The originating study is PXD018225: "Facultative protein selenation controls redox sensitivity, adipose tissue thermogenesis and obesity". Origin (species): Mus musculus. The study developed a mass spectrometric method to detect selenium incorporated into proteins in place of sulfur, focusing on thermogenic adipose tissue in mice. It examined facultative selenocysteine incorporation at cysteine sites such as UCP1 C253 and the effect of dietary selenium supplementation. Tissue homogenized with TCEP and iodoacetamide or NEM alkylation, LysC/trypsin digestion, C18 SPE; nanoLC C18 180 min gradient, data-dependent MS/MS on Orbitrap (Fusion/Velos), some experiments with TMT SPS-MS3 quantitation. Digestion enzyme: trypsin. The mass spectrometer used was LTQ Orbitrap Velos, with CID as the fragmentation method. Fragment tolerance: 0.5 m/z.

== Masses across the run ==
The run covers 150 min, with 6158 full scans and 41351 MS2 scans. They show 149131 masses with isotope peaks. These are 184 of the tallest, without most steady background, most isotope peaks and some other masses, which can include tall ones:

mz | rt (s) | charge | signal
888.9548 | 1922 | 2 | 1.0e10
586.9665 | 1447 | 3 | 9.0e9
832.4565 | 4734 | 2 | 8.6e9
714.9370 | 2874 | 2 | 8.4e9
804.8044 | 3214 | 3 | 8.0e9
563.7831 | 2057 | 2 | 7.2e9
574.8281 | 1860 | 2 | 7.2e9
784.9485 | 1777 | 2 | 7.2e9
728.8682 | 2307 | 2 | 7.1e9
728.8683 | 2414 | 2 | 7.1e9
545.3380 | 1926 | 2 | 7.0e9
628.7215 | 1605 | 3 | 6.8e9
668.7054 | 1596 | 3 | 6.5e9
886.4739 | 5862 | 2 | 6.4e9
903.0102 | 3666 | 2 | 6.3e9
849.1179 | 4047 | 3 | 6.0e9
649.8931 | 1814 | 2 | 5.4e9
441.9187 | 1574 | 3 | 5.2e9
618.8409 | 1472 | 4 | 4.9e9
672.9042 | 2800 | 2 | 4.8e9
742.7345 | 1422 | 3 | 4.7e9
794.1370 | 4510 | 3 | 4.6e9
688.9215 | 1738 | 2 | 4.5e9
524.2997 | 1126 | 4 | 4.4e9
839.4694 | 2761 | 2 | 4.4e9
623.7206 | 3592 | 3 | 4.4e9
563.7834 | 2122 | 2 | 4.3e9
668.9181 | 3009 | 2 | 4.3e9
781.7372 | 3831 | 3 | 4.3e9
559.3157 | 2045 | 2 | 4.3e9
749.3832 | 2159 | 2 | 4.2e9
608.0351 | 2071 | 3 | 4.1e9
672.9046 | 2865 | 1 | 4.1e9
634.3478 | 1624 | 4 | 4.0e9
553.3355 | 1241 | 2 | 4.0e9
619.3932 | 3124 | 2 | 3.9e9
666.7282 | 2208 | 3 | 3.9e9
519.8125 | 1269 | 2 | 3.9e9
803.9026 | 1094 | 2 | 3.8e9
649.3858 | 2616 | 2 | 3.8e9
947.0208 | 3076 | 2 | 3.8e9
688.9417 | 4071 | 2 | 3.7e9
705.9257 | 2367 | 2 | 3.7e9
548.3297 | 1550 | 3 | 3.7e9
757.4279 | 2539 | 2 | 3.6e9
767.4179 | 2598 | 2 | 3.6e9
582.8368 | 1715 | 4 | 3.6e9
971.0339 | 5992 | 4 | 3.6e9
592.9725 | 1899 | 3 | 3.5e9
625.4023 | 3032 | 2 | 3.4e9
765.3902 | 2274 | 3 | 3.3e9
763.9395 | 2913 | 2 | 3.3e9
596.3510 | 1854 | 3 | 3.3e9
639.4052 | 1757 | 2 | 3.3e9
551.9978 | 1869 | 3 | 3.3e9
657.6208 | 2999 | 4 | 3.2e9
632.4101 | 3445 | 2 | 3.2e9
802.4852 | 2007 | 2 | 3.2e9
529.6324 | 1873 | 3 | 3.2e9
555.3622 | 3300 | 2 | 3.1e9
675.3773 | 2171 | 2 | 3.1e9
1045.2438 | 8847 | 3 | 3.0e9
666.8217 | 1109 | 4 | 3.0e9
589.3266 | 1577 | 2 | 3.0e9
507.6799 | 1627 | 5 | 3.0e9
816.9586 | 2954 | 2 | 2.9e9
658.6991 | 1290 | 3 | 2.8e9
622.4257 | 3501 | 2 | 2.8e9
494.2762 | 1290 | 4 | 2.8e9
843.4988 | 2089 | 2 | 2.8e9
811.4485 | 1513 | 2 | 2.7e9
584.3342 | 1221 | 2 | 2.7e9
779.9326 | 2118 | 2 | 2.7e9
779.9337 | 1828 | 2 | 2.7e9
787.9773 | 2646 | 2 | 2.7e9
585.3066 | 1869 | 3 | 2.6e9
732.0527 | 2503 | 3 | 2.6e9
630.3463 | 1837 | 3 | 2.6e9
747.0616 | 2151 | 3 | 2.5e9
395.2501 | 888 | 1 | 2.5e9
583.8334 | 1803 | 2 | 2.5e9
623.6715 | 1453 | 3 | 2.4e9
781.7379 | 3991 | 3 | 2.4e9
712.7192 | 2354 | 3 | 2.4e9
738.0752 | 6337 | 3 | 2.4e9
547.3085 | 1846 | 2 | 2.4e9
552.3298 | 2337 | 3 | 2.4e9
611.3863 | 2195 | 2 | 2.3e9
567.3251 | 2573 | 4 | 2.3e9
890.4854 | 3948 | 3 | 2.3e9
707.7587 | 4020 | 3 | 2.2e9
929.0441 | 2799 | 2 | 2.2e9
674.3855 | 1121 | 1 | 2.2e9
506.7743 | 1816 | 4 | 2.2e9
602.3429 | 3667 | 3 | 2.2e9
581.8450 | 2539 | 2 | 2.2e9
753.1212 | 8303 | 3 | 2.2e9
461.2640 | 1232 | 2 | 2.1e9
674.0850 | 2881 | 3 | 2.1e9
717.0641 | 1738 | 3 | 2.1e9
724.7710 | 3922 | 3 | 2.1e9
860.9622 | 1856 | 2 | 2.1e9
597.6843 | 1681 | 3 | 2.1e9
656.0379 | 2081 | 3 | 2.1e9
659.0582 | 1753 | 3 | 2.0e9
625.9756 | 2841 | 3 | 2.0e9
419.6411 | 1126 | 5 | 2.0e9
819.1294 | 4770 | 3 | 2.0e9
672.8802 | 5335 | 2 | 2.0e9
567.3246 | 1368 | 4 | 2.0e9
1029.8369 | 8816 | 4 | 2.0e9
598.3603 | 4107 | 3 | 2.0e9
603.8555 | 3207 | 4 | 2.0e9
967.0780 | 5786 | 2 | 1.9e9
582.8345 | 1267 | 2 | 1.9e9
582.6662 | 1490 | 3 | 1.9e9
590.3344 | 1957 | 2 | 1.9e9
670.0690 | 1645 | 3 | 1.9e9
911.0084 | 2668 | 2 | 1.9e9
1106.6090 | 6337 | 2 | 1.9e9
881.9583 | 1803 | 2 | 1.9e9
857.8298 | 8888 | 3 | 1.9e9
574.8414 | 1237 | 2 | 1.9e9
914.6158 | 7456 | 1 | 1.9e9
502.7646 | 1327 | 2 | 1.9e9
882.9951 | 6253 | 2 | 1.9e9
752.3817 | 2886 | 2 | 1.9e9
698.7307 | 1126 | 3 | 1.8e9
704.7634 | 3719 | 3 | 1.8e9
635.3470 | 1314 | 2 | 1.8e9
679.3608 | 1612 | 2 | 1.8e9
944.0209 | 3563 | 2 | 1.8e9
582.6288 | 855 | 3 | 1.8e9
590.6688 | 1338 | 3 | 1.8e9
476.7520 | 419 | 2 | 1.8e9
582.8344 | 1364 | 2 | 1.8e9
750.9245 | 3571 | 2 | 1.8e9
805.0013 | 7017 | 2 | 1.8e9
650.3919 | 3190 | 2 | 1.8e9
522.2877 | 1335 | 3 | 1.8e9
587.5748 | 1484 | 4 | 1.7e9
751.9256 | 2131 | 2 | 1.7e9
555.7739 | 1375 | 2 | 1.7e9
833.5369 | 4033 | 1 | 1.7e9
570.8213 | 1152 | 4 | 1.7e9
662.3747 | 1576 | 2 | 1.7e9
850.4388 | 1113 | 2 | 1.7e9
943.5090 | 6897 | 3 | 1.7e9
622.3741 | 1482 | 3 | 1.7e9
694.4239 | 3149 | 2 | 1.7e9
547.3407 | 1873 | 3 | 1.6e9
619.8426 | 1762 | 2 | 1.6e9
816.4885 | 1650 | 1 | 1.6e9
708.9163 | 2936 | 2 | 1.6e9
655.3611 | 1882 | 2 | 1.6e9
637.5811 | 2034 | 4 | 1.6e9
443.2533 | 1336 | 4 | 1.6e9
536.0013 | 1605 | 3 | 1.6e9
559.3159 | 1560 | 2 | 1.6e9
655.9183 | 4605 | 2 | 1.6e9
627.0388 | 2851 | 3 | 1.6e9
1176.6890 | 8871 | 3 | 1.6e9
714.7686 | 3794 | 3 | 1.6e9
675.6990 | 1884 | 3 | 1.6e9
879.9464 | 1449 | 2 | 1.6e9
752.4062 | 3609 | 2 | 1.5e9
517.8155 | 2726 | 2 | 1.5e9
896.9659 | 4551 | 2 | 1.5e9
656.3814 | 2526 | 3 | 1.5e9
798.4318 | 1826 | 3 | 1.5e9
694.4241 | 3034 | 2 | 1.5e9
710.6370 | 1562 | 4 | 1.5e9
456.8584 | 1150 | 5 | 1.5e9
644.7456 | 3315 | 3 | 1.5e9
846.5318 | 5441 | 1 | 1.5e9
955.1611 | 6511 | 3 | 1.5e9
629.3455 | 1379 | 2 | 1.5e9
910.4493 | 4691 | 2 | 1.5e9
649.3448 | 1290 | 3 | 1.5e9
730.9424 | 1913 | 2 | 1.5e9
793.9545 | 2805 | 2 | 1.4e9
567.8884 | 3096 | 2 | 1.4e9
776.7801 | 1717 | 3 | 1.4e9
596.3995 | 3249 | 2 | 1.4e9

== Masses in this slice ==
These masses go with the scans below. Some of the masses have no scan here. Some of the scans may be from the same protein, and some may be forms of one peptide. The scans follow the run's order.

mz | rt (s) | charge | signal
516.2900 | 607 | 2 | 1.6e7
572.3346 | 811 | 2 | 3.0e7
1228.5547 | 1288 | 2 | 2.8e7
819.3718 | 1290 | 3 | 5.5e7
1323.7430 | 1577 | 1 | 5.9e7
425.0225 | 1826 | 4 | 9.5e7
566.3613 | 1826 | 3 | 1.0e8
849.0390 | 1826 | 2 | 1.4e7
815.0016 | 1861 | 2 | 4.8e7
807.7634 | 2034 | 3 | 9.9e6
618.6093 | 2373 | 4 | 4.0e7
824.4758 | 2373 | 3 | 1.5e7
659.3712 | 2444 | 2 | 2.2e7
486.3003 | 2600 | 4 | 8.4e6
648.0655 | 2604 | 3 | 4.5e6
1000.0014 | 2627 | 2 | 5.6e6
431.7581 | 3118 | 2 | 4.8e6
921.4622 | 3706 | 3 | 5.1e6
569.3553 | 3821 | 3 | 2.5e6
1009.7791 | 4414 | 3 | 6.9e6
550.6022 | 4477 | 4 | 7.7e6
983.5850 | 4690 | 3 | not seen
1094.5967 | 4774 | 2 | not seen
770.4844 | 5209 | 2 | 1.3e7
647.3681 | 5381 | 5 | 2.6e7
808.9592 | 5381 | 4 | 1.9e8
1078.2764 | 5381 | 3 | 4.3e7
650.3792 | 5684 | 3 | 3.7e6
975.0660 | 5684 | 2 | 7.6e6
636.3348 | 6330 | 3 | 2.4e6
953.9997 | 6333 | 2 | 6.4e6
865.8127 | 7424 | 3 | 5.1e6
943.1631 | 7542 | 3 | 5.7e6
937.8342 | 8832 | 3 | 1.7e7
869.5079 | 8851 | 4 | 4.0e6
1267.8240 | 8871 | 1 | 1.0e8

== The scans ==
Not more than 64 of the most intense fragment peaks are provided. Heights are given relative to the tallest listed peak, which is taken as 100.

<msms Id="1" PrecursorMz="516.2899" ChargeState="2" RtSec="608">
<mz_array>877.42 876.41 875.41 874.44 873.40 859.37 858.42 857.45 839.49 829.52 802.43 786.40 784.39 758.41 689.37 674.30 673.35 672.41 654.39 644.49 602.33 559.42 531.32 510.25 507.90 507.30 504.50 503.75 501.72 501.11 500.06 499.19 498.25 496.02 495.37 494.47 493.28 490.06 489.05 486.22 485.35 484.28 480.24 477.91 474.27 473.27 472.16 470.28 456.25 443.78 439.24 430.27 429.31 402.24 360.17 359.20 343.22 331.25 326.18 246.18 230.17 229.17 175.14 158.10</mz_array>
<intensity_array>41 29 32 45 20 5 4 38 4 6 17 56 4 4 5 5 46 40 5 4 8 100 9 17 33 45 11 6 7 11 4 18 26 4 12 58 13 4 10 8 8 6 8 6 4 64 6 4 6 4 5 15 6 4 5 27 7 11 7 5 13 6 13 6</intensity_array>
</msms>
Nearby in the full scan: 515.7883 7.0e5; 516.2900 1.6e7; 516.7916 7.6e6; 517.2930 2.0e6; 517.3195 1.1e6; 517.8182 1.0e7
Peptide call: [TMT6plex]-EAELNAR
Confidence: 99%
From: Laminin subunit gamma-1 (Lamc1, P02468) (or a close relative)
Ion assignments: y1-NH3 158.10, y1 175.14, y2-NH3 229.17, y2 246.18, a1 331.25, y3-NH3 343.22, b1 359.20, y3 360.17, a2 402.24, b2 430.27, y4-NH3 456.25, y4 473.27, y4 isotope 474.27, p-H2O^2+ 507.30, a3 531.32, b3 559.42, y5 602.33, b4-H2O 654.39, b4 672.41, y6 673.35, y6 isotope 674.30, a5 758.41, b5 786.40, b6-H2O 839.49, b6 857.45, b6 isotope 858.42

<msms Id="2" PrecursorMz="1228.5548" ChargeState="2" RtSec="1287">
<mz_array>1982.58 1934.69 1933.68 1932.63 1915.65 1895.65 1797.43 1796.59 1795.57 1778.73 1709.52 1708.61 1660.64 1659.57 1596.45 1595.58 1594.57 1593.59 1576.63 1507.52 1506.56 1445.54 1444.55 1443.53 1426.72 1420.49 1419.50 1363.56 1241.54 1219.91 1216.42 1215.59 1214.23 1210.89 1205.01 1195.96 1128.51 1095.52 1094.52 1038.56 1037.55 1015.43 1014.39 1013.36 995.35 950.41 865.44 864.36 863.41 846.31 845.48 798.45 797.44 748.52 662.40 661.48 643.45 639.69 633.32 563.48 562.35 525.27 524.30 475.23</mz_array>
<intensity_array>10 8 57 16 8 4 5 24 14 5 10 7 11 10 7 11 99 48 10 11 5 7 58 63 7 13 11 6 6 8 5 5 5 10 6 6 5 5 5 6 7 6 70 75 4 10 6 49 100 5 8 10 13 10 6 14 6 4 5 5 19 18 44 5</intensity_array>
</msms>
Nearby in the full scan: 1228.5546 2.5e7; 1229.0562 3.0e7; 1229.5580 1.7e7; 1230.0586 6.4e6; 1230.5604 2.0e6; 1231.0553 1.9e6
Peptide call: [TMT6plex]-SSASVSDSSGFSDSESADSVYR
Confidence: 99%
From: Regulator of cell cycle RGCC (Rgcc, Q9DBX1)
Ion assignments: b3 475.23, y4 524.30, y4 isotope 525.27, b4 562.35, b4 isotope 563.48, a5 633.32, b5-H2O 643.45, b5 661.48, b5 isotope 662.40, b6 748.52, y7 or y15^2+ 797.44, b7-H2O 845.48, b7-H2O isotope 846.31, b7 863.41, b7 isotope 864.36, b8 950.41, y9-H2O 995.35, y9 1013.36, b9 1037.55, b10 1094.52, y10 1128.51, y11 1215.59, b11 1241.54, y13 1419.50, b13 1443.53, b13 isotope 1444.55, y14 1506.56, y15-NH3 1576.63, y15 1593.59, b15 1659.57, b15 isotope 1660.64, y16 1708.61, y17-NH3 1778.73, y17 1795.57, b18 1932.63

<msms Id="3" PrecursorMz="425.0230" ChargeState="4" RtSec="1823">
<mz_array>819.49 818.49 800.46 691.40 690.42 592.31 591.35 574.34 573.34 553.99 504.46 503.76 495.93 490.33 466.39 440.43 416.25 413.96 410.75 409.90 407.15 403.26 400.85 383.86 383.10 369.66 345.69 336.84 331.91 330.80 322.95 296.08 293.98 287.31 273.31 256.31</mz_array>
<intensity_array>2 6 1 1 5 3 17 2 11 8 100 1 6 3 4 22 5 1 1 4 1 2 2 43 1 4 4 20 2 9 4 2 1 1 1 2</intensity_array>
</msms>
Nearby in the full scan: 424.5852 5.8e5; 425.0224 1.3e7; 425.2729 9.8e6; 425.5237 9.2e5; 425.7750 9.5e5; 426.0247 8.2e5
Peptide call: [TMT6plex]-LFTVQIPHK[TMT6plex]R
Confidence: 99%
From: Guanine nucleotide-exchange factor SEC12 (Preb, Q9WUQ2)
Ion assignments: y6^3+ 336.84, y4^2+ 383.86, b5-H2O^2+ 400.85, b5^2+ 409.90, y5^2+ 440.43, b6^2+ 466.39, b2 490.33, y6^2+ 504.46, y7^2+ 553.99, b3-H2O 573.34, b3-H2O isotope 574.34, b3 591.35, b3 isotope 592.31, b4 690.42, b4 isotope 691.40, b5 818.49, b5 isotope 819.49

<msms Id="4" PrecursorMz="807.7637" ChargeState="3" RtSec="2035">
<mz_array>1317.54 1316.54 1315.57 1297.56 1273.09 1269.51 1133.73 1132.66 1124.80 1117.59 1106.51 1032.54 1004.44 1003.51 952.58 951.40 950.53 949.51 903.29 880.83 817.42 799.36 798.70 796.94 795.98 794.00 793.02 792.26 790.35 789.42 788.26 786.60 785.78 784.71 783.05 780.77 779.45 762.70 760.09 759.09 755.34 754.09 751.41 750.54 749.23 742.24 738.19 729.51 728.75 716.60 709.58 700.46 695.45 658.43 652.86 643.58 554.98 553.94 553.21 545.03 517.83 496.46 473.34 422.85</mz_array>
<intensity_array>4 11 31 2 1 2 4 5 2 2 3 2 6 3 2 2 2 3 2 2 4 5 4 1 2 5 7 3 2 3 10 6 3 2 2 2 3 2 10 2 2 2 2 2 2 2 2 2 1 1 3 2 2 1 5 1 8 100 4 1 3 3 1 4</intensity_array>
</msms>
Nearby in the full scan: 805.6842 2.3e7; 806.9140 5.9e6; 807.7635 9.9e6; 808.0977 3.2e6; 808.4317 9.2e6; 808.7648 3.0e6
Peptide call: [TMT6plex]-QK[TMT6plex]EFDPTITDGS[Formyl]LSGPSR
Confidence: 40%
Alternatives: [TMT6plex]-QK[TMT6plex]EFDPTITDGSLS[Formyl]GPSR, 35%; [TMT6plex]-QK[TMT6plex]EFDPTITDGSLSGPS[Formyl]R, 10%; other, 15%
Localization is not certain.
From: Caldesmon 1 (Cald1, D3Z6I7)
Ion assignments (top candidate): b3^2+ 422.85, b4^2+ 496.46, b5^2+ 553.94, b7^2+ 652.86, b8^2+ 709.58, b9^2+ 760.09, y8 788.26, b10^2+ 817.42, b14^2+ 1003.51, y10 1004.44, b5 1106.51, y13 1315.57, y13 isotope 1316.54

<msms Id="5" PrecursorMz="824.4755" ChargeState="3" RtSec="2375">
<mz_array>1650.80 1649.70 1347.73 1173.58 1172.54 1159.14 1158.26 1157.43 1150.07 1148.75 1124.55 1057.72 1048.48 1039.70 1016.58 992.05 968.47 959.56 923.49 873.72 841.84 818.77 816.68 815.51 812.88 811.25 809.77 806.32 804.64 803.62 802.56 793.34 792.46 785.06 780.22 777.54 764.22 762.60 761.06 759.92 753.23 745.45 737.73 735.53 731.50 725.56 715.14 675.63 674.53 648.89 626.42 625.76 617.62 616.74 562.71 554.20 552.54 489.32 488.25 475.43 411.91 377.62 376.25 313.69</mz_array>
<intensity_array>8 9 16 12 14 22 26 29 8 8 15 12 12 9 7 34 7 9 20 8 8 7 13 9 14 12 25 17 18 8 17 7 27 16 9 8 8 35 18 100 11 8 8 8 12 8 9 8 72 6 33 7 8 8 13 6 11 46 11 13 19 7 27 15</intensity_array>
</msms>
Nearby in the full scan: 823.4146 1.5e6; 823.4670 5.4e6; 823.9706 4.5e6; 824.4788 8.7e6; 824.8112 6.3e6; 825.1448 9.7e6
Peptide call: [TMT6plex]-QK[TMT6plex]LFQEDNGMPVHLK[TMT6plex]
Confidence: 99%
From: Cytochrome c oxidase subunit 7A2, mitochondrial (Cox7a2, P48771)
Ion assignments: y3^2+ 313.69, y1 376.25, y5^2+ 411.91, b4^2+ 488.25, y2 489.32, b5^2+ 552.54, y8^2+ 562.71, y3 626.42, b7^2+ 674.53, y4 725.56, b8^2+ 731.50, b9^2+ 759.92, p-H2O^3+ 818.77, b12^2+ 923.49, b13^2+ 992.05, b14-H2O^2+ 1039.70, b14^2+ or y14-H2O^2+ 1048.48, y14^2+ 1057.72, y8 1124.55, b7 1347.73, b10 1649.70, b10 isotope 1650.80

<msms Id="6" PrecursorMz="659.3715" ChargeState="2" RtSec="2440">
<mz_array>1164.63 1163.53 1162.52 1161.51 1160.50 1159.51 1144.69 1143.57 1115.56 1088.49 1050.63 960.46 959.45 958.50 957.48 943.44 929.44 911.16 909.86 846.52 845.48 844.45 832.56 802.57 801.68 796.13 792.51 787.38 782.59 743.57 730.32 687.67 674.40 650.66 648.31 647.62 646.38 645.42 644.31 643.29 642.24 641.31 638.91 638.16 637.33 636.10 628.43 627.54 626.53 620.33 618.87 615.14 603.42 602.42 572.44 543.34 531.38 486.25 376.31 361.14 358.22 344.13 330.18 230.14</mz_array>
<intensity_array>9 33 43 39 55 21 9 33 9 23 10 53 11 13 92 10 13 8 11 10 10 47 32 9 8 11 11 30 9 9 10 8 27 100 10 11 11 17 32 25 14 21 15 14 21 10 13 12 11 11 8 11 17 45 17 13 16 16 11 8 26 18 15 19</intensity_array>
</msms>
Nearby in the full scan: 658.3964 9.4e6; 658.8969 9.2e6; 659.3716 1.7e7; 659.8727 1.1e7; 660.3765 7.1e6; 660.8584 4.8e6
Peptide call: [TMT6plex]-QQGMLGLWR
Confidence: 99%
From: Solute carrier family 25 member 34 (Slc25a34, A2ADF7)
Ion assignments: a1 330.18, y2-NH3 344.13, b1 358.22, y2 361.14, b2 486.25, y4 531.38, b3 543.34, y5 644.31, y5 isotope 645.42, p-H2O^2+ 650.66, b4 674.40, b5 787.38, y7 832.56, b6 844.45, b6 isotope 845.48, y8-NH3 943.44, b7 957.48, b7 isotope 958.50, y8 960.46, a8 1115.56, b8 1143.57, b8 isotope 1144.69

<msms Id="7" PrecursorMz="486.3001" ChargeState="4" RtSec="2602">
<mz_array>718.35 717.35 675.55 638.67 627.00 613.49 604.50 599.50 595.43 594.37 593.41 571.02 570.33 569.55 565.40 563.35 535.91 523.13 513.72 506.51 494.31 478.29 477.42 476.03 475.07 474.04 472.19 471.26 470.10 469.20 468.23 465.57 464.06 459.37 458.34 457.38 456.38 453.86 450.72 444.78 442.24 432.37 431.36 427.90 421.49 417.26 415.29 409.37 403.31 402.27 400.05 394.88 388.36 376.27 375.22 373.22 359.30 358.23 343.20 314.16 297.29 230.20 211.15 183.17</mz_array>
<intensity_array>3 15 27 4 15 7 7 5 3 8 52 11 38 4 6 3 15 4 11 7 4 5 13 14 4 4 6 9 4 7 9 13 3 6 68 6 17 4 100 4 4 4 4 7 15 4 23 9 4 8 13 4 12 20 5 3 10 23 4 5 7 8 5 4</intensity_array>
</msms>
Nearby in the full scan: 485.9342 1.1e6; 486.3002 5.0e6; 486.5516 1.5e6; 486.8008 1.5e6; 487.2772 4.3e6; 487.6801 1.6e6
Peptide call: [TMT6plex]-IIHPLIATHC[Nethylmaleimide]LK[TMT6plex]
Confidence: 99%
From: Sterile alpha motif domain-containing protein 9-like (Samd9l, Q69Z37)
Ion assignments: y1-H2O 358.23, y1 376.27, b5^2+ 402.27, b9^3+ 409.37, y9^3+ 450.72, b2 456.38, b2 isotope 457.38, y2-H2O 471.26, y6^2+ 513.72, b8-H2O^2+ 535.91, a3 565.40, y7^2+ 570.33, b3 593.41, b3 isotope 594.37, y8^2+ 627.00, y9^2+ 675.55, y3 717.35, y3 isotope 718.35

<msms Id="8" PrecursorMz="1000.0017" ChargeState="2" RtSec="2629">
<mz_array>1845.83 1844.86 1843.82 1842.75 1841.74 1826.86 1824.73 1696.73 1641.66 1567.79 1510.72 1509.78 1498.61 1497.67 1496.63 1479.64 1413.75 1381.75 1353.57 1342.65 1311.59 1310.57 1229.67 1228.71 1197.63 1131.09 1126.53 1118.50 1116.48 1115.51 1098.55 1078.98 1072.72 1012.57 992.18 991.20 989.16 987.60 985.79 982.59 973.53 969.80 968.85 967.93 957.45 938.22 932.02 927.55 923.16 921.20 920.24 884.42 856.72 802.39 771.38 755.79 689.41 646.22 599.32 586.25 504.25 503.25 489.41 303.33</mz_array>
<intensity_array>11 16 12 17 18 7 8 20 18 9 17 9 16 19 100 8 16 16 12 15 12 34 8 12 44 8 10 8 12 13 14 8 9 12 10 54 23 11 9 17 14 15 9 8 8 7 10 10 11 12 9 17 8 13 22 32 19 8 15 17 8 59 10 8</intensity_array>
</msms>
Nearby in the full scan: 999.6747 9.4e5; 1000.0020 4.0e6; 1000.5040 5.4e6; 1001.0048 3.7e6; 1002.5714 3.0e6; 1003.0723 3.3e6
Peptide call: [TMT6plex]-QC[Nethylmaleimide]ANLQNAIADAEQR
Confidence: 99%
From: Keratin, type II cytoskeletal 5 (KRT5, P13647, Homo sapiens) (or a close relative), a common contaminant
Ion assignments: y2 303.33, y4 503.25, y4 isotope 504.25, b2 586.25, y6 689.41, b4 771.38, y7 802.39, b5 884.42, y9 987.60, p-H2O^2+ 991.20, b6 1012.57, y10-NH3 or a7 1098.55, y10 1115.51, y10 isotope 1116.48, b7 1126.53, b8 1197.63, y11 1228.71, y11 isotope 1229.67, b9 1310.57, b9 isotope 1311.59, y12 1342.65, b10 1381.75, y13 1413.75, b11-NH3 1479.64, b11 1496.63, b11 isotope 1497.67, b12 1567.79, y14 1641.66, b13 1696.73, b14 1824.73

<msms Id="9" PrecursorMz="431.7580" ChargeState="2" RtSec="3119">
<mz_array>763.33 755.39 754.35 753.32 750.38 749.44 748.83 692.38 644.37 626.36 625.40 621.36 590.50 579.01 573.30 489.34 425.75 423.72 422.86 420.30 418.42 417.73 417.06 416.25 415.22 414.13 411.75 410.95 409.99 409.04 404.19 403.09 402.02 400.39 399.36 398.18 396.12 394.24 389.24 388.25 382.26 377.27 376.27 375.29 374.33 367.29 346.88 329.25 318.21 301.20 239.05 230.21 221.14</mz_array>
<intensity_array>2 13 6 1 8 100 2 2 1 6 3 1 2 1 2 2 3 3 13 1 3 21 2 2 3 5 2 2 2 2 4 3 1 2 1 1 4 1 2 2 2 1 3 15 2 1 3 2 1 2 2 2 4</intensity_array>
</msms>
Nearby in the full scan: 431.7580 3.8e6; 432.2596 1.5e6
Peptide call: no confident match

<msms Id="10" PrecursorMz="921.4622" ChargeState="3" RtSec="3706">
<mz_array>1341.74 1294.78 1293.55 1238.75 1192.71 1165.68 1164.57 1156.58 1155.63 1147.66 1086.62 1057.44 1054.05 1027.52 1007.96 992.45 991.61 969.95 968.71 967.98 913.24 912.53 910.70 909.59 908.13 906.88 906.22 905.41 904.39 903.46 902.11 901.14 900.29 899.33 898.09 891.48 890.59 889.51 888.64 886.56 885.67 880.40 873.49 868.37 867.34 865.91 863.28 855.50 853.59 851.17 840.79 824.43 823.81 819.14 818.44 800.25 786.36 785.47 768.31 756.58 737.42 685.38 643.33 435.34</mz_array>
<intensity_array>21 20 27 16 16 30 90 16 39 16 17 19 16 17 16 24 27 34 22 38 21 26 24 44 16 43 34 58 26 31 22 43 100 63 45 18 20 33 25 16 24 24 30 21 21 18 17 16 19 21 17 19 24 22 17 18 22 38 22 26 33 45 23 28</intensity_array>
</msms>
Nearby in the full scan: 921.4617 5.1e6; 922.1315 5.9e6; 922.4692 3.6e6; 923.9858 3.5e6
Peptide call: [TMT6plex]-DQLVTQLQWQEN[Deamidated]GPASSNTPYR
Confidence: 35%
Alternatives: other, 65%
From: Guanine nucleotide-exchange factor SEC12 (Preb, Q9WUQ2), if the peptide is right
Ion assignments: y3 435.34, b4 685.38, y6 737.42, b11^2+ 800.25, y7 824.43, y15^2+ 868.37, b15^2+ 969.95, y9 992.45, b7 1027.52, b8 1155.63, b8 isotope 1156.58, y11 or b19^2+ 1164.57, y12 1293.55, b9 1341.74

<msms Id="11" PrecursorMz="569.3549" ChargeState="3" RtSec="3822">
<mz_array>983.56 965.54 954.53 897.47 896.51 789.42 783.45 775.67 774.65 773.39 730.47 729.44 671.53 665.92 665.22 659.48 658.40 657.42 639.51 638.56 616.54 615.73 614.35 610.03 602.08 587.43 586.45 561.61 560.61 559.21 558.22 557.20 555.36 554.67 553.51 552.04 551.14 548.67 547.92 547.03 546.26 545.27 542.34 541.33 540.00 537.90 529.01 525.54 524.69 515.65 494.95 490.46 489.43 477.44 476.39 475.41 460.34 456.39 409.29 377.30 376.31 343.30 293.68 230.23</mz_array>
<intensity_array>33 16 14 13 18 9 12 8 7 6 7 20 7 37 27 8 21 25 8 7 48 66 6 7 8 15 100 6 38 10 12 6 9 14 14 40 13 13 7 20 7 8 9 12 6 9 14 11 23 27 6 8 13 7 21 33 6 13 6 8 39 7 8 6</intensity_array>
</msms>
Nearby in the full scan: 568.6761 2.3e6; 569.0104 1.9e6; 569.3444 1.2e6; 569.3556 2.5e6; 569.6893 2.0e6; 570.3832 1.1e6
Peptide call: [TMT6plex]-VIC[Nethylmaleimide]ILSHPIK[TMT6plex]
Confidence: 98%
From: Rab GDP dissociation inhibitor beta (Gdi2, Q61598)
Ion assignments: y3^2+ 293.68, y1 376.31, y1 isotope 377.30, y2 489.43, b7-H2O^2+ 552.04, b7^2+ 560.61, y3 586.45, y3 isotope 587.43, b9^2+ 665.92, b4 783.45, b5 896.51, b6-H2O 965.54, b6 983.56

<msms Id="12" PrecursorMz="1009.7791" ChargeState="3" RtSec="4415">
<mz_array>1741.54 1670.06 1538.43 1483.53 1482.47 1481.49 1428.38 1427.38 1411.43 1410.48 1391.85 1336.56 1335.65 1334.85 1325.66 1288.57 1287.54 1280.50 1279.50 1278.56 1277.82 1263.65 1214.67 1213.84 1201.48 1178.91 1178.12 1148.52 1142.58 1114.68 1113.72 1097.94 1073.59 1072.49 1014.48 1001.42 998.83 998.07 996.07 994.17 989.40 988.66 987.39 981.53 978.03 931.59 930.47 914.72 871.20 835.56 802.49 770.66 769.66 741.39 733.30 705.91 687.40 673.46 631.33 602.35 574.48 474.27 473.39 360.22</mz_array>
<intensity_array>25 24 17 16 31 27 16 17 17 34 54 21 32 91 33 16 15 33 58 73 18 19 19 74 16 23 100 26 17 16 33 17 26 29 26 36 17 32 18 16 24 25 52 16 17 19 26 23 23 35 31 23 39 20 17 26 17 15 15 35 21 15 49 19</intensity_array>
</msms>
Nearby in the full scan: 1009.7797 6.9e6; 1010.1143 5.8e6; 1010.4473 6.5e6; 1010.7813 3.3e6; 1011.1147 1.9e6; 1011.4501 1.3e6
Against scan 1, the neutral mass is about 1995.75 Da heavier. The peaks in common include that scan's y3, y4, y5 and y6.
Peptide call: [TMT6plex]-QDDADQDMMMAGMASQAAQEAELNAR
Confidence: 99%
From: Laminin subunit gamma-1 (Lamc1, P02468)
Ion assignments: y3 360.22, y4 473.39, y4 isotope 474.27, y5 602.35, y6 673.46, b10^2+ 705.91, b11^2+ 741.39, y7 802.49, b13^2+ 835.56, b14^2+ 871.20, b15^2+ 914.72, y8 930.47, y8 isotope 931.59, a7 989.40, y9 1001.42, y10 1072.49, b19^2+ 1113.72, b8 1148.52, b20^2+ 1178.12, b21^2+ 1213.84, y24^2+ or b22^2+ 1277.82, y12 1287.54, b23-H2O^2+ 1325.66, b23^2+ 1334.85, b24^2+ 1391.85, b10 1410.48, b10 isotope 1411.43, b25^2+ 1427.38, b11 1481.49, b11 isotope 1482.47, b12 1538.43

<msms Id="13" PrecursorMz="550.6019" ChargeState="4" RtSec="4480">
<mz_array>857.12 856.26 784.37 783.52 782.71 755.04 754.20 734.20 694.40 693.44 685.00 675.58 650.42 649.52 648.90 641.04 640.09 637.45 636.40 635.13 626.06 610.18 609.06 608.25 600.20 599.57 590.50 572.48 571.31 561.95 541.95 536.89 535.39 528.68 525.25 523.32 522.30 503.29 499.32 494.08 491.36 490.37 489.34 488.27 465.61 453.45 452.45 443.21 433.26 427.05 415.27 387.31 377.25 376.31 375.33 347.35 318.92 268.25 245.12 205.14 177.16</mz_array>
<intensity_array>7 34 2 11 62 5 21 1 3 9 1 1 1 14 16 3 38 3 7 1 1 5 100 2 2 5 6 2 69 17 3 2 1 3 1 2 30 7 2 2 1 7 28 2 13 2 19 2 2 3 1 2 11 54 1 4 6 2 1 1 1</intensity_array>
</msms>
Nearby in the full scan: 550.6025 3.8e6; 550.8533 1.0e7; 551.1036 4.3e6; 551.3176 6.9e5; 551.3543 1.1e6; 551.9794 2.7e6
Peptide call: [TMT6plex]-LPAHHVIVTVPLGFLK[TMT6plex]
Confidence: 99%
From: Peroxisomal N(1)-acetyl-spermine/spermidine oxidase (Paox, Q8C0L6)
Ion assignments: y3^2+ 318.92, y4^2+ 347.35, y1 376.31, y1 isotope 377.25, y6^2+ 452.45, b11^3+ 465.61, y2 489.34, y2 isotope 490.37, b13^3+ 522.30, b14^3+ 571.31, b9-H2O^2+ 590.50, b9^2+ 599.57, b15^3+ 609.06, y3 636.40, y3 isotope 637.45, b10-H2O^2+ 640.09, b10^2+ 648.90, y4 693.44, y4 isotope 694.40, b12^2+ 754.20, b13^2+ 782.71, b14^2+ 856.26

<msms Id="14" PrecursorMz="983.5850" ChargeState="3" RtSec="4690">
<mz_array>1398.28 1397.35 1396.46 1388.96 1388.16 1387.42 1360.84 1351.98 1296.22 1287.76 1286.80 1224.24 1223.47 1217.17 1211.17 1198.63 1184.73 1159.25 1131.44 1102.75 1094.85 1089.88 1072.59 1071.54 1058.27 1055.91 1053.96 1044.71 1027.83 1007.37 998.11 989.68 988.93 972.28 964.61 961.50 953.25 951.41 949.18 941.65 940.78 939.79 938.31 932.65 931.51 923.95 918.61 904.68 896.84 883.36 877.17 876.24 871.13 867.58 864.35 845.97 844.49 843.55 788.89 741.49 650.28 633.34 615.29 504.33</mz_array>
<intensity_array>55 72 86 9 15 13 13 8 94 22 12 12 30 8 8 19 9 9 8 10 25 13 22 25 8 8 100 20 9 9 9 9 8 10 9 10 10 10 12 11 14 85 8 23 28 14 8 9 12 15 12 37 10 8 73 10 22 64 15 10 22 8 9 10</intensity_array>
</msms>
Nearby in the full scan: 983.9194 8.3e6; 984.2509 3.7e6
Peptide call: [TMT6plex]-EPEK[TMT6plex]EIRPALELLEPIEQK[TMT6plex]
Confidence: 99%
From: Rab GDP dissociation inhibitor beta (Gdi2, Q61598)
Ion assignments: y2 504.33, y3-H2O 615.29, y3 633.34, y5 843.55, y5 isotope 844.49, y18^3+ 864.35, b11^2+ 876.24, y13^2+ 883.36, y14^2+ 939.79, b13^2+ 988.93, b14-H2O^2+ 1044.71, b14^2+ 1053.96, b5 1071.54, b6 1184.73, y8 1198.63, b17^2+ 1223.47, y18^2+ 1296.22

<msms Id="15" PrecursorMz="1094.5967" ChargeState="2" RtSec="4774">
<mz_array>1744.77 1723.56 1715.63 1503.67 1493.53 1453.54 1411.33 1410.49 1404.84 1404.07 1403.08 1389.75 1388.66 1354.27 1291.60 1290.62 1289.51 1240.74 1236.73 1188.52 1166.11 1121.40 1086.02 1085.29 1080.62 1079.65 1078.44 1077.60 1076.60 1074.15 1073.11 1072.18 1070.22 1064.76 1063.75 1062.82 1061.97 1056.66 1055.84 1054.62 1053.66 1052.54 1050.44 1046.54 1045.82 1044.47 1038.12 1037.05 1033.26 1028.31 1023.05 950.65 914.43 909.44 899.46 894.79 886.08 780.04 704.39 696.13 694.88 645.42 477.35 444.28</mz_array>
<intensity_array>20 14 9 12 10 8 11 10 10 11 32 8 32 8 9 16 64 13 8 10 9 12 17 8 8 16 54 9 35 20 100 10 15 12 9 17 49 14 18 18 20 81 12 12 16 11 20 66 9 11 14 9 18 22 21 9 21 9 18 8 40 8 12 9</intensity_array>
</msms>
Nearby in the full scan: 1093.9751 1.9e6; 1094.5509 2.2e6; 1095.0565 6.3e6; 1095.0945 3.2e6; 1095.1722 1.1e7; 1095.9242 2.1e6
Peptide call: [TMT6plex]-TLPTGC[Nethylmaleimide]FNTPSIEK[TMT6plex]P
Confidence: 90%
From: Laminin subunit gamma-1 (Lamc1, P02468)
Ion assignments: b2 444.28, y6 899.46, b6-H2O 909.44, b14^2+ 1037.05, p-H2O^2+ 1085.29, b8 1188.52, b9 1289.51, b9 isotope 1290.62, b13 1715.63, y13 1744.77

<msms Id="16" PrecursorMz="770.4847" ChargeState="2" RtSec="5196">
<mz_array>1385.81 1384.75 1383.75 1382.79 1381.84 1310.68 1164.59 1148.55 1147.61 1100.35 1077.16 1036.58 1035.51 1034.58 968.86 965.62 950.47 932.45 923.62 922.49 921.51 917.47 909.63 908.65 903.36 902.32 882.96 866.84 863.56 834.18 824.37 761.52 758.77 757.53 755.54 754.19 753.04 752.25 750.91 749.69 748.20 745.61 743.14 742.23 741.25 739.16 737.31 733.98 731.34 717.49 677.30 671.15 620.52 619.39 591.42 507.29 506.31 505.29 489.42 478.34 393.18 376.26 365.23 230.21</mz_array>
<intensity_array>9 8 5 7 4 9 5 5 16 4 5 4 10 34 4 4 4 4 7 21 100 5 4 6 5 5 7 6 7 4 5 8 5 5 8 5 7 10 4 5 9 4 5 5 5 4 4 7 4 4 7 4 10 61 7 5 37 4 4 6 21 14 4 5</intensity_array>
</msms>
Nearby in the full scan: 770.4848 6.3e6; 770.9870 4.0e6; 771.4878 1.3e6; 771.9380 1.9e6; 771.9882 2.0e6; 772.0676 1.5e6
Peptide call: [TMT6plex]-YILPFSTLK[TMT6plex]
Confidence: 99%
From: Sterile alpha motif domain-containing protein 9-like (Samd9l, Q69Z37)
Ion assignments: a1 365.23, y1 376.26, b1 393.18, a2 478.34, y2 489.42, b2 506.31, b2 isotope 507.29, a3 591.42, b3 619.39, b3 isotope 620.52, y4 677.30, p-H2O^2+ 761.52, y5 824.37, b5 863.56, y6 921.51, y6 isotope 922.49, b6-H2O 932.45, b6 950.47, y7 1034.58, y7 isotope 1035.51, y8 1147.61, y8 isotope 1148.55, b8 1164.59

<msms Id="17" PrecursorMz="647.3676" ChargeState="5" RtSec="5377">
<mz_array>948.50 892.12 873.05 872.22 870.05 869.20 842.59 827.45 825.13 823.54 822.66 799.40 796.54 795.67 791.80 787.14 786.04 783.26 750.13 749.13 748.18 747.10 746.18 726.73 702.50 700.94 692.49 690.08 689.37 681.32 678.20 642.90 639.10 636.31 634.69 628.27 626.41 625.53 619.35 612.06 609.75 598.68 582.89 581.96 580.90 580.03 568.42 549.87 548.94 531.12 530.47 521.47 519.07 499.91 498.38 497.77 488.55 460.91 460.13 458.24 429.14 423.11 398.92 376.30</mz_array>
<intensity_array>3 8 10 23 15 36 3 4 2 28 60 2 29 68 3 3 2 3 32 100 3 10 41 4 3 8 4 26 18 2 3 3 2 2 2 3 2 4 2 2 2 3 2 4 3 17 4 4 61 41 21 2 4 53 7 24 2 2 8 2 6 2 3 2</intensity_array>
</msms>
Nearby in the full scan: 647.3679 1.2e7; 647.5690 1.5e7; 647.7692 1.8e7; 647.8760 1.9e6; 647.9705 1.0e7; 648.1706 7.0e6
Peptide call: [TMT6plex]-IDTHNIIVNQLVFPDPEK[TMT6plex]PC[Nethylmaleimide]K[TMT6plex]
Confidence: 99%
From: ATPase GET3 (Get3, O54984)
Ion assignments: y1 376.30, b2 458.24, b10^2+ 689.37, b11^2+ 746.18, y8^2+ 749.13, b12^2+ 795.67, y9^2+ 822.66, b13^2+ 869.20, y10^2+ 872.22

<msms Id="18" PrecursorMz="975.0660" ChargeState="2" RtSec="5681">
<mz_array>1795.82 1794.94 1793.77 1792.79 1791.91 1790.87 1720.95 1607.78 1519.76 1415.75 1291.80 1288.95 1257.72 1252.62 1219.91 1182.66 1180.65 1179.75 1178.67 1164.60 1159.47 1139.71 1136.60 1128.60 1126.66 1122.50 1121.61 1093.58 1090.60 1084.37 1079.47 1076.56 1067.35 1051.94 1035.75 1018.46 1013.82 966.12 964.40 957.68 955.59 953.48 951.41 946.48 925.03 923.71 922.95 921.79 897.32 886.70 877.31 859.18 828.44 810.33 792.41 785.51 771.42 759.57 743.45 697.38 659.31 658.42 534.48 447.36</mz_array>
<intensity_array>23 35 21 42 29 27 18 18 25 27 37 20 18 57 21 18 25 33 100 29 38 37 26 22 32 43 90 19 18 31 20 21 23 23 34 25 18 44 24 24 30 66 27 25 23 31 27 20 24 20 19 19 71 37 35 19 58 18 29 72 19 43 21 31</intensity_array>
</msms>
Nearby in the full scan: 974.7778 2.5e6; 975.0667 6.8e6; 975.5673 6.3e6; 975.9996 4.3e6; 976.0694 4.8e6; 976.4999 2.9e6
Peptide call: [TMT6plex]-SLC[Nethylmaleimide]LGPTLIYSAK[TMT6plex]
Confidence: 99%
From: Succinate dehydrogenase cytochrome b560 subunit, mitochondrial (Sdhc, Q9CZB0)
Ion assignments: y2 447.36, y3 534.48, b3 658.42, b3 isotope 659.31, y4 697.38, a4 743.45, b4 771.42, y5 or b5-H2O 810.33, b5 828.44, y6 923.71, p-H2O^2+ 966.12, y8 1121.61, y8 isotope 1122.50, b8 1139.71, y9 1178.67, y9 isotope 1179.75, b9 1252.62, y10 1291.80, b10 1415.75, y11 1519.76

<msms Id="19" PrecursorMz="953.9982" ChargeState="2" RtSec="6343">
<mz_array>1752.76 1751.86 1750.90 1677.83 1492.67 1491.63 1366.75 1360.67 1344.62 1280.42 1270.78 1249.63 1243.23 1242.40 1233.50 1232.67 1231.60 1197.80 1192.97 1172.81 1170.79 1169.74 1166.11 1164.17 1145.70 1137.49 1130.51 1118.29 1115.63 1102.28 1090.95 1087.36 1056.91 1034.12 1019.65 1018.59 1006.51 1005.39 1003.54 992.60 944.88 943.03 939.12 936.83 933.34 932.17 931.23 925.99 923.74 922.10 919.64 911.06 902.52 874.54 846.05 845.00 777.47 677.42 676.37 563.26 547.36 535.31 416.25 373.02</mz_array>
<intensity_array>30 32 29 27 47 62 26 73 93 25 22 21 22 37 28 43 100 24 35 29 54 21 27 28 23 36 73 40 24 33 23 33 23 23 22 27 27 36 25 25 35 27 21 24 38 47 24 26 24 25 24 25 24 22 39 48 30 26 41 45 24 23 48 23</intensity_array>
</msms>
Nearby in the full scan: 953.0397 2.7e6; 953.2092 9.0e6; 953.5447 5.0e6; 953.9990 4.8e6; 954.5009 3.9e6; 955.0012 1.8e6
Peptide call: [TMT6plex]-WFLTC[Nethylmaleimide]INQPQFR
Confidence: 99%
From: Elongation factor 1-gamma (Eef1g, Q9D8N0)
Ion assignments: b1 416.25, a2 535.31, y4 547.36, b2 563.26, b3 676.37, b4 777.47, y7 902.52, p-H2O^2+ 944.88, b5 1005.39, b5 isotope 1006.51, y8 1130.51, y9 1231.60, y10 1344.62, b8 1360.67, y11 1491.63, y11 isotope 1492.67

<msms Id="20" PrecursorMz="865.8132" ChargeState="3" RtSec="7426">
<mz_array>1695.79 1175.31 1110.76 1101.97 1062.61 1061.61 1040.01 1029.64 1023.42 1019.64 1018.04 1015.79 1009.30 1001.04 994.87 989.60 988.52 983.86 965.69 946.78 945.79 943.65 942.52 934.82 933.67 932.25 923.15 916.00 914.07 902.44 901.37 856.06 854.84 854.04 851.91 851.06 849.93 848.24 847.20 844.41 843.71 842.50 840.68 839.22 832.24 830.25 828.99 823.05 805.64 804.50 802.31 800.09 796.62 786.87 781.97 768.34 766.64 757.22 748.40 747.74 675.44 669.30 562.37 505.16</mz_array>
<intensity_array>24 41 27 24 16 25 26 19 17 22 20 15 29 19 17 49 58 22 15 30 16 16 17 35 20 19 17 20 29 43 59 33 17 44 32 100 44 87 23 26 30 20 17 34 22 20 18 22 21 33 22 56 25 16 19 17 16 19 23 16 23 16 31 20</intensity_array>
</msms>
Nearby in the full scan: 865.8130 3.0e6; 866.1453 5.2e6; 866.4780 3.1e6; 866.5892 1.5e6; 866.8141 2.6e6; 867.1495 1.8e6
Peptide call: [TMT6plex]-FLTTLQQFGNDISPEIGEK[TMT6plex]
Confidence: 99%
From: Protein CBFA2T2 (Cbfa2t2, O70374)
Ion assignments: y3 562.37, y4 675.44, b11^2+ 747.74, y12^2+ 768.34, y5 804.50, y5 isotope 805.64, y13-H2O^2+ 823.05, y13^2+ 832.24, b13-H2O^2+ 839.22, b13^2+ 848.24, y6 901.37, y6 isotope 902.44, b6 933.67, y7 988.52, b16^2+ 1018.04, b7 1061.61, b7 isotope 1062.61, b18^2+ 1110.76

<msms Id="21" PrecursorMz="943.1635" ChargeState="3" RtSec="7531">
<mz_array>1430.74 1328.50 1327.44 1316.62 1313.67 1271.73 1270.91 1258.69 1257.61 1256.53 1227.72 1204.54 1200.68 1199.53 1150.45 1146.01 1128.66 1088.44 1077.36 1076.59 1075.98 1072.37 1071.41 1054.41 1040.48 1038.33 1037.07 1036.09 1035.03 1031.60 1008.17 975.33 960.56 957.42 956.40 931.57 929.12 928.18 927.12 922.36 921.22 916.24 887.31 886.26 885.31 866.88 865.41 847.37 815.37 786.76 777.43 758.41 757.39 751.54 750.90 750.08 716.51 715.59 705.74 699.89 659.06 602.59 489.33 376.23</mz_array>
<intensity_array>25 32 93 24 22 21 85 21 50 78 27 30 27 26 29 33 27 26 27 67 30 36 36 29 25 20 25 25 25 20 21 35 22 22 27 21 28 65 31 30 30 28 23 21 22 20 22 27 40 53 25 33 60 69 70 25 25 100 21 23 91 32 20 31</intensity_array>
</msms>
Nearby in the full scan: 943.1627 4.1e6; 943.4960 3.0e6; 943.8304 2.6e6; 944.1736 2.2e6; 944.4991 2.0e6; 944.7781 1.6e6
Peptide call: [TMT6plex]-ATM[Oxidation]NLALAGDILAAGQDAQC[Nethylmaleimide]QLLR
Confidence: 99%
From: Guanine nucleotide-exchange factor SEC12 (Preb, Q9WUQ2)
Ion assignments: y12^2+ 699.89, b12^2+ 715.59, b13^2+ 750.90, y5 757.39, y5 isotope 758.41, b14-H2O^2+ 777.43, b14^2+ 786.76, b15^2+ 815.37, b6 847.37, y6 885.31, y7 956.40, b7 960.56, b8 1031.60, b19^2+ 1036.09, y8-NH3 1054.41, y8 1071.41, b9 1088.44, b20^2+ 1150.45, y9 1199.53, y10 1256.53, y10 isotope 1257.61, b22^2+ 1270.91, b11 1316.62, y11 or b23^2+ 1327.44

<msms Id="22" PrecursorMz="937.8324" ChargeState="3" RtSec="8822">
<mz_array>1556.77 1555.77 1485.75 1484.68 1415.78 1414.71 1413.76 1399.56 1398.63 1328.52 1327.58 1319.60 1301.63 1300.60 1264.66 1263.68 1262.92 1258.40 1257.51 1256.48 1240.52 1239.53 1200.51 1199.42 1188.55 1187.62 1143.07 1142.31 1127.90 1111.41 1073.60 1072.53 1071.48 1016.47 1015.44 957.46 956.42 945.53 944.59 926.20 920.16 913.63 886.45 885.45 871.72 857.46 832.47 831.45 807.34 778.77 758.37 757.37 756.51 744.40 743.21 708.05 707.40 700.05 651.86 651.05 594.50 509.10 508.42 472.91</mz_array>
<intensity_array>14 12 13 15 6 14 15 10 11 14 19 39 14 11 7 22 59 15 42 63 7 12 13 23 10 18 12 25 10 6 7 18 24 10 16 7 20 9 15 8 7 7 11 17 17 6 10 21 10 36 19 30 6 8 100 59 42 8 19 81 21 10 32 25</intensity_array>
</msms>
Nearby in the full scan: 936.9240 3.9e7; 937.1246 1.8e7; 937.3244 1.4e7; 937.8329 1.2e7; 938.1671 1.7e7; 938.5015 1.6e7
Relative to scan 21, the neutral mass is about 15.99 Da lighter. Recurring here: that scan's y5, y6, y7, y8, y9, y10 and y12^2+. Moved by the same mass, divided by the ion's charge: that scan's b6 to 831.45, b7 to 944.59, b8 to 1015.44, b11 to 1300.60, b12^2+ to 707.40.
Peptide call: [TMT6plex]-ATMNLALAGDILAAGQDAQC[Nethylmaleimide]QLLR
Confidence: 99%
From: Guanine nucleotide-exchange factor SEC12 (Preb, Q9WUQ2)
Ion assignments: b7^2+ 472.91, b8^2+ 508.42, b11^2+ 651.05, y12^2+ 700.05, b12^2+ 707.40, b13^2+ 743.21, y13^2+ 756.51, y5 757.37, b14^2+ 778.77, b6 831.45, b6 isotope 832.47, y6 885.45, y6 isotope 886.45, b7 944.59, b7 isotope 945.53, y7 956.42, y7 isotope 957.46, b8 1015.44, b8 isotope 1016.47, y8 1071.48, b20^2+ 1142.31, b10 1187.62, b10 isotope 1188.55, y9 1199.42, y9 isotope 1200.51, y10-NH3 1239.53, y10-NH3 isotope 1240.52, y10 1256.48, y10 isotope 1257.51, b22^2+ 1262.92, b11 1300.60, b23^2+ 1319.60, y11 1327.58, y11 isotope 1328.52, y12 1398.63, y12 isotope 1399.56, b12 1413.76, b12 isotope 1414.71, b13 1484.68, b13 isotope 1485.75, b14 1555.77

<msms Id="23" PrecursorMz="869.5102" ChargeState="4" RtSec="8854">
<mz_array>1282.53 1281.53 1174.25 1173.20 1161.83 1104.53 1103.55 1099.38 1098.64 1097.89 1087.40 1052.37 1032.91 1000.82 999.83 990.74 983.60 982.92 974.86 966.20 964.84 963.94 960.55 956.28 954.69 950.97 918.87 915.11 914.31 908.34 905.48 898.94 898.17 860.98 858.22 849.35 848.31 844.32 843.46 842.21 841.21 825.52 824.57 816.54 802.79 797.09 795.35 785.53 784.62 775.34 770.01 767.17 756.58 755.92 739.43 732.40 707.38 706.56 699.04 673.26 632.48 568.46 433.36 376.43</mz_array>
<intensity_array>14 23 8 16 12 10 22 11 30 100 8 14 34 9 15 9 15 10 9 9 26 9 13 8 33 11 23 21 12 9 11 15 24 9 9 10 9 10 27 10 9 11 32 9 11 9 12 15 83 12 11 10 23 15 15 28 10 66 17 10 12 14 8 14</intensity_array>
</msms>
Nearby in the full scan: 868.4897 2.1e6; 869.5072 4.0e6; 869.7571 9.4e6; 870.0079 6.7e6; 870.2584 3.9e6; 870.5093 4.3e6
Peptide call: [TMT6plex]-YVNLEGFTQPVAVFLGVPFAK[TMT6plex]PPLGSLR
Confidence: 90%
From: Carboxylesterase 1D (Ces1d, Q8VCT4)
Ion assignments: y11^2+ 706.56, y7 739.43, y13^2+ 784.62, b13^2+ 824.57, y14^2+ 841.21, b5 848.31, b14^2+ 898.17, b6 905.48, b15^2+ 954.69, y16^2+ 963.94, b16^2+ 982.92, y17^2+ 999.83, b17^2+ 1032.91, b7 1052.37, y19^2+ 1097.89, y20^2+ 1161.83, b9 1281.53, b9 isotope 1282.53

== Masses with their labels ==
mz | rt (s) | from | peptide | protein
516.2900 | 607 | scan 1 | [TMT6plex]-EAELNAR | Lamc1 (or a close relative)
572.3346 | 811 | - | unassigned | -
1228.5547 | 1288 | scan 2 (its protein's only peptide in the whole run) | [TMT6plex]-SSASVSDSSGFSDSESADSVYR | Rgcc (rests on one peptide)
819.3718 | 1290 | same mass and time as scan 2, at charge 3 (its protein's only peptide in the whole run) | [TMT6plex]-SSASVSDSSGFSDSESADSVYR | Rgcc (rests on one peptide)
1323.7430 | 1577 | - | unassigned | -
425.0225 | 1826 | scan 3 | [TMT6plex]-LFTVQIPHK[TMT6plex]R | Preb
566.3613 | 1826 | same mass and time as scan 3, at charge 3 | [TMT6plex]-LFTVQIPHK[TMT6plex]R | Preb
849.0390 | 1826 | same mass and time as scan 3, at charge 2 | [TMT6plex]-LFTVQIPHK[TMT6plex]R | Preb
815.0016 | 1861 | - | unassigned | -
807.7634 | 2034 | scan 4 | [TMT6plex]-QK[TMT6plex]EFDPTITDGS[Formyl]LSGPSR (site uncertain) | Cald1
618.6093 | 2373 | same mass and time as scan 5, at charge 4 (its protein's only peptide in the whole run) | [TMT6plex]-QK[TMT6plex]LFQEDNGMPVHLK[TMT6plex] | Cox7a2 (rests on one peptide)
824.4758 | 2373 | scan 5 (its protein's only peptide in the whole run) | [TMT6plex]-QK[TMT6plex]LFQEDNGMPVHLK[TMT6plex] | Cox7a2 (rests on one peptide)
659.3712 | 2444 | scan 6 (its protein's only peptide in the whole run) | [TMT6plex]-QQGMLGLWR | Slc25a34 (rests on one peptide)
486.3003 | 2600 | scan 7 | [TMT6plex]-IIHPLIATHC[Nethylmaleimide]LK[TMT6plex] | Samd9l
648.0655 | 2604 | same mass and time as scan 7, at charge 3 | [TMT6plex]-IIHPLIATHC[Nethylmaleimide]LK[TMT6plex] | Samd9l
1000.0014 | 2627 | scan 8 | [TMT6plex]-QC[Nethylmaleimide]ANLQNAIADAEQR | KRT5 of Homo sapiens (or a close relative), a contaminant
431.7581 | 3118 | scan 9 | unassigned | -
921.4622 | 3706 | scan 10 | [TMT6plex]-DQLVTQLQWQEN[Deamidated]GPASSNTPYR (only a guess) | Preb, if the peptide is right
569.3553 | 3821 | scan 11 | [TMT6plex]-VIC[Nethylmaleimide]ILSHPIK[TMT6plex] | Gdi2
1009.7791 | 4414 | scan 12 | [TMT6plex]-QDDADQDMMMAGMASQAAQEAELNAR | Lamc1
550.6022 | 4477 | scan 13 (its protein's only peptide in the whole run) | [TMT6plex]-LPAHHVIVTVPLGFLK[TMT6plex] | Paox (rests on one peptide)
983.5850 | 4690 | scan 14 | [TMT6plex]-EPEK[TMT6plex]EIRPALELLEPIEQK[TMT6plex] | Gdi2
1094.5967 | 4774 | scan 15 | [TMT6plex]-TLPTGC[Nethylmaleimide]FNTPSIEK[TMT6plex]P | Lamc1
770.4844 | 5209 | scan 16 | [TMT6plex]-YILPFSTLK[TMT6plex] | Samd9l
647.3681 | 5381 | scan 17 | [TMT6plex]-IDTHNIIVNQLVFPDPEK[TMT6plex]PC[Nethylmaleimide]K[TMT6plex] | Get3
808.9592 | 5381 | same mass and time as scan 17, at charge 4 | [TMT6plex]-IDTHNIIVNQLVFPDPEK[TMT6plex]PC[Nethylmaleimide]K[TMT6plex] | Get3
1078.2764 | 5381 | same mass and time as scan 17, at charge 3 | [TMT6plex]-IDTHNIIVNQLVFPDPEK[TMT6plex]PC[Nethylmaleimide]K[TMT6plex] | Get3
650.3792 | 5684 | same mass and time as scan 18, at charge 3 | [TMT6plex]-SLC[Nethylmaleimide]LGPTLIYSAK[TMT6plex] | Sdhc
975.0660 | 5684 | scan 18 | [TMT6plex]-SLC[Nethylmaleimide]LGPTLIYSAK[TMT6plex] | Sdhc
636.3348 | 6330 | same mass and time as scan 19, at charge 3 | [TMT6plex]-WFLTC[Nethylmaleimide]INQPQFR | Eef1g
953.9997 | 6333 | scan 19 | [TMT6plex]-WFLTC[Nethylmaleimide]INQPQFR | Eef1g
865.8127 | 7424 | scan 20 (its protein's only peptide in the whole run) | [TMT6plex]-FLTTLQQFGNDISPEIGEK[TMT6plex] | Cbfa2t2 (rests on one peptide)
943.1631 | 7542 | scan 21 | [TMT6plex]-ATM[Oxidation]NLALAGDILAAGQDAQC[Nethylmaleimide]QLLR | Preb
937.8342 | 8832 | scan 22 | [TMT6plex]-ATMNLALAGDILAAGQDAQC[Nethylmaleimide]QLLR | Preb
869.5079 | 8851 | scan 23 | [TMT6plex]-YVNLEGFTQPVAVFLGVPFAK[TMT6plex]PPLGSLR | Ces1d
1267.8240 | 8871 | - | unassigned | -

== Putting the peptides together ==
- Scans 1, 12 and 15: 3 peptides of Laminin subunit gamma-1 (Lamc1, P02468). These scans cover residues 1477-1502 and 1593-1607 of its 1607 residues. 1 of the peptides could also come from a close relative.
- Scans 3, 21 and 22: 2 peptides of Guanine nucleotide-exchange factor SEC12 (Preb, Q9WUQ2). These scans cover residues 71-94 and 264-273 of its 417 residues. Scan 10 may belong here too.
- Scans 7 and 16: 2 peptides of Sterile alpha motif domain-containing protein 9-like (Samd9l, Q69Z37). These scans cover residues 978-989 and 1376-1384 of its 1561 residues.
- Scans 11 and 14: 2 peptides of Rab GDP dissociation inhibitor beta (Gdi2, Q61598). These scans cover residues 300-309 and 361-379 of its 445 residues.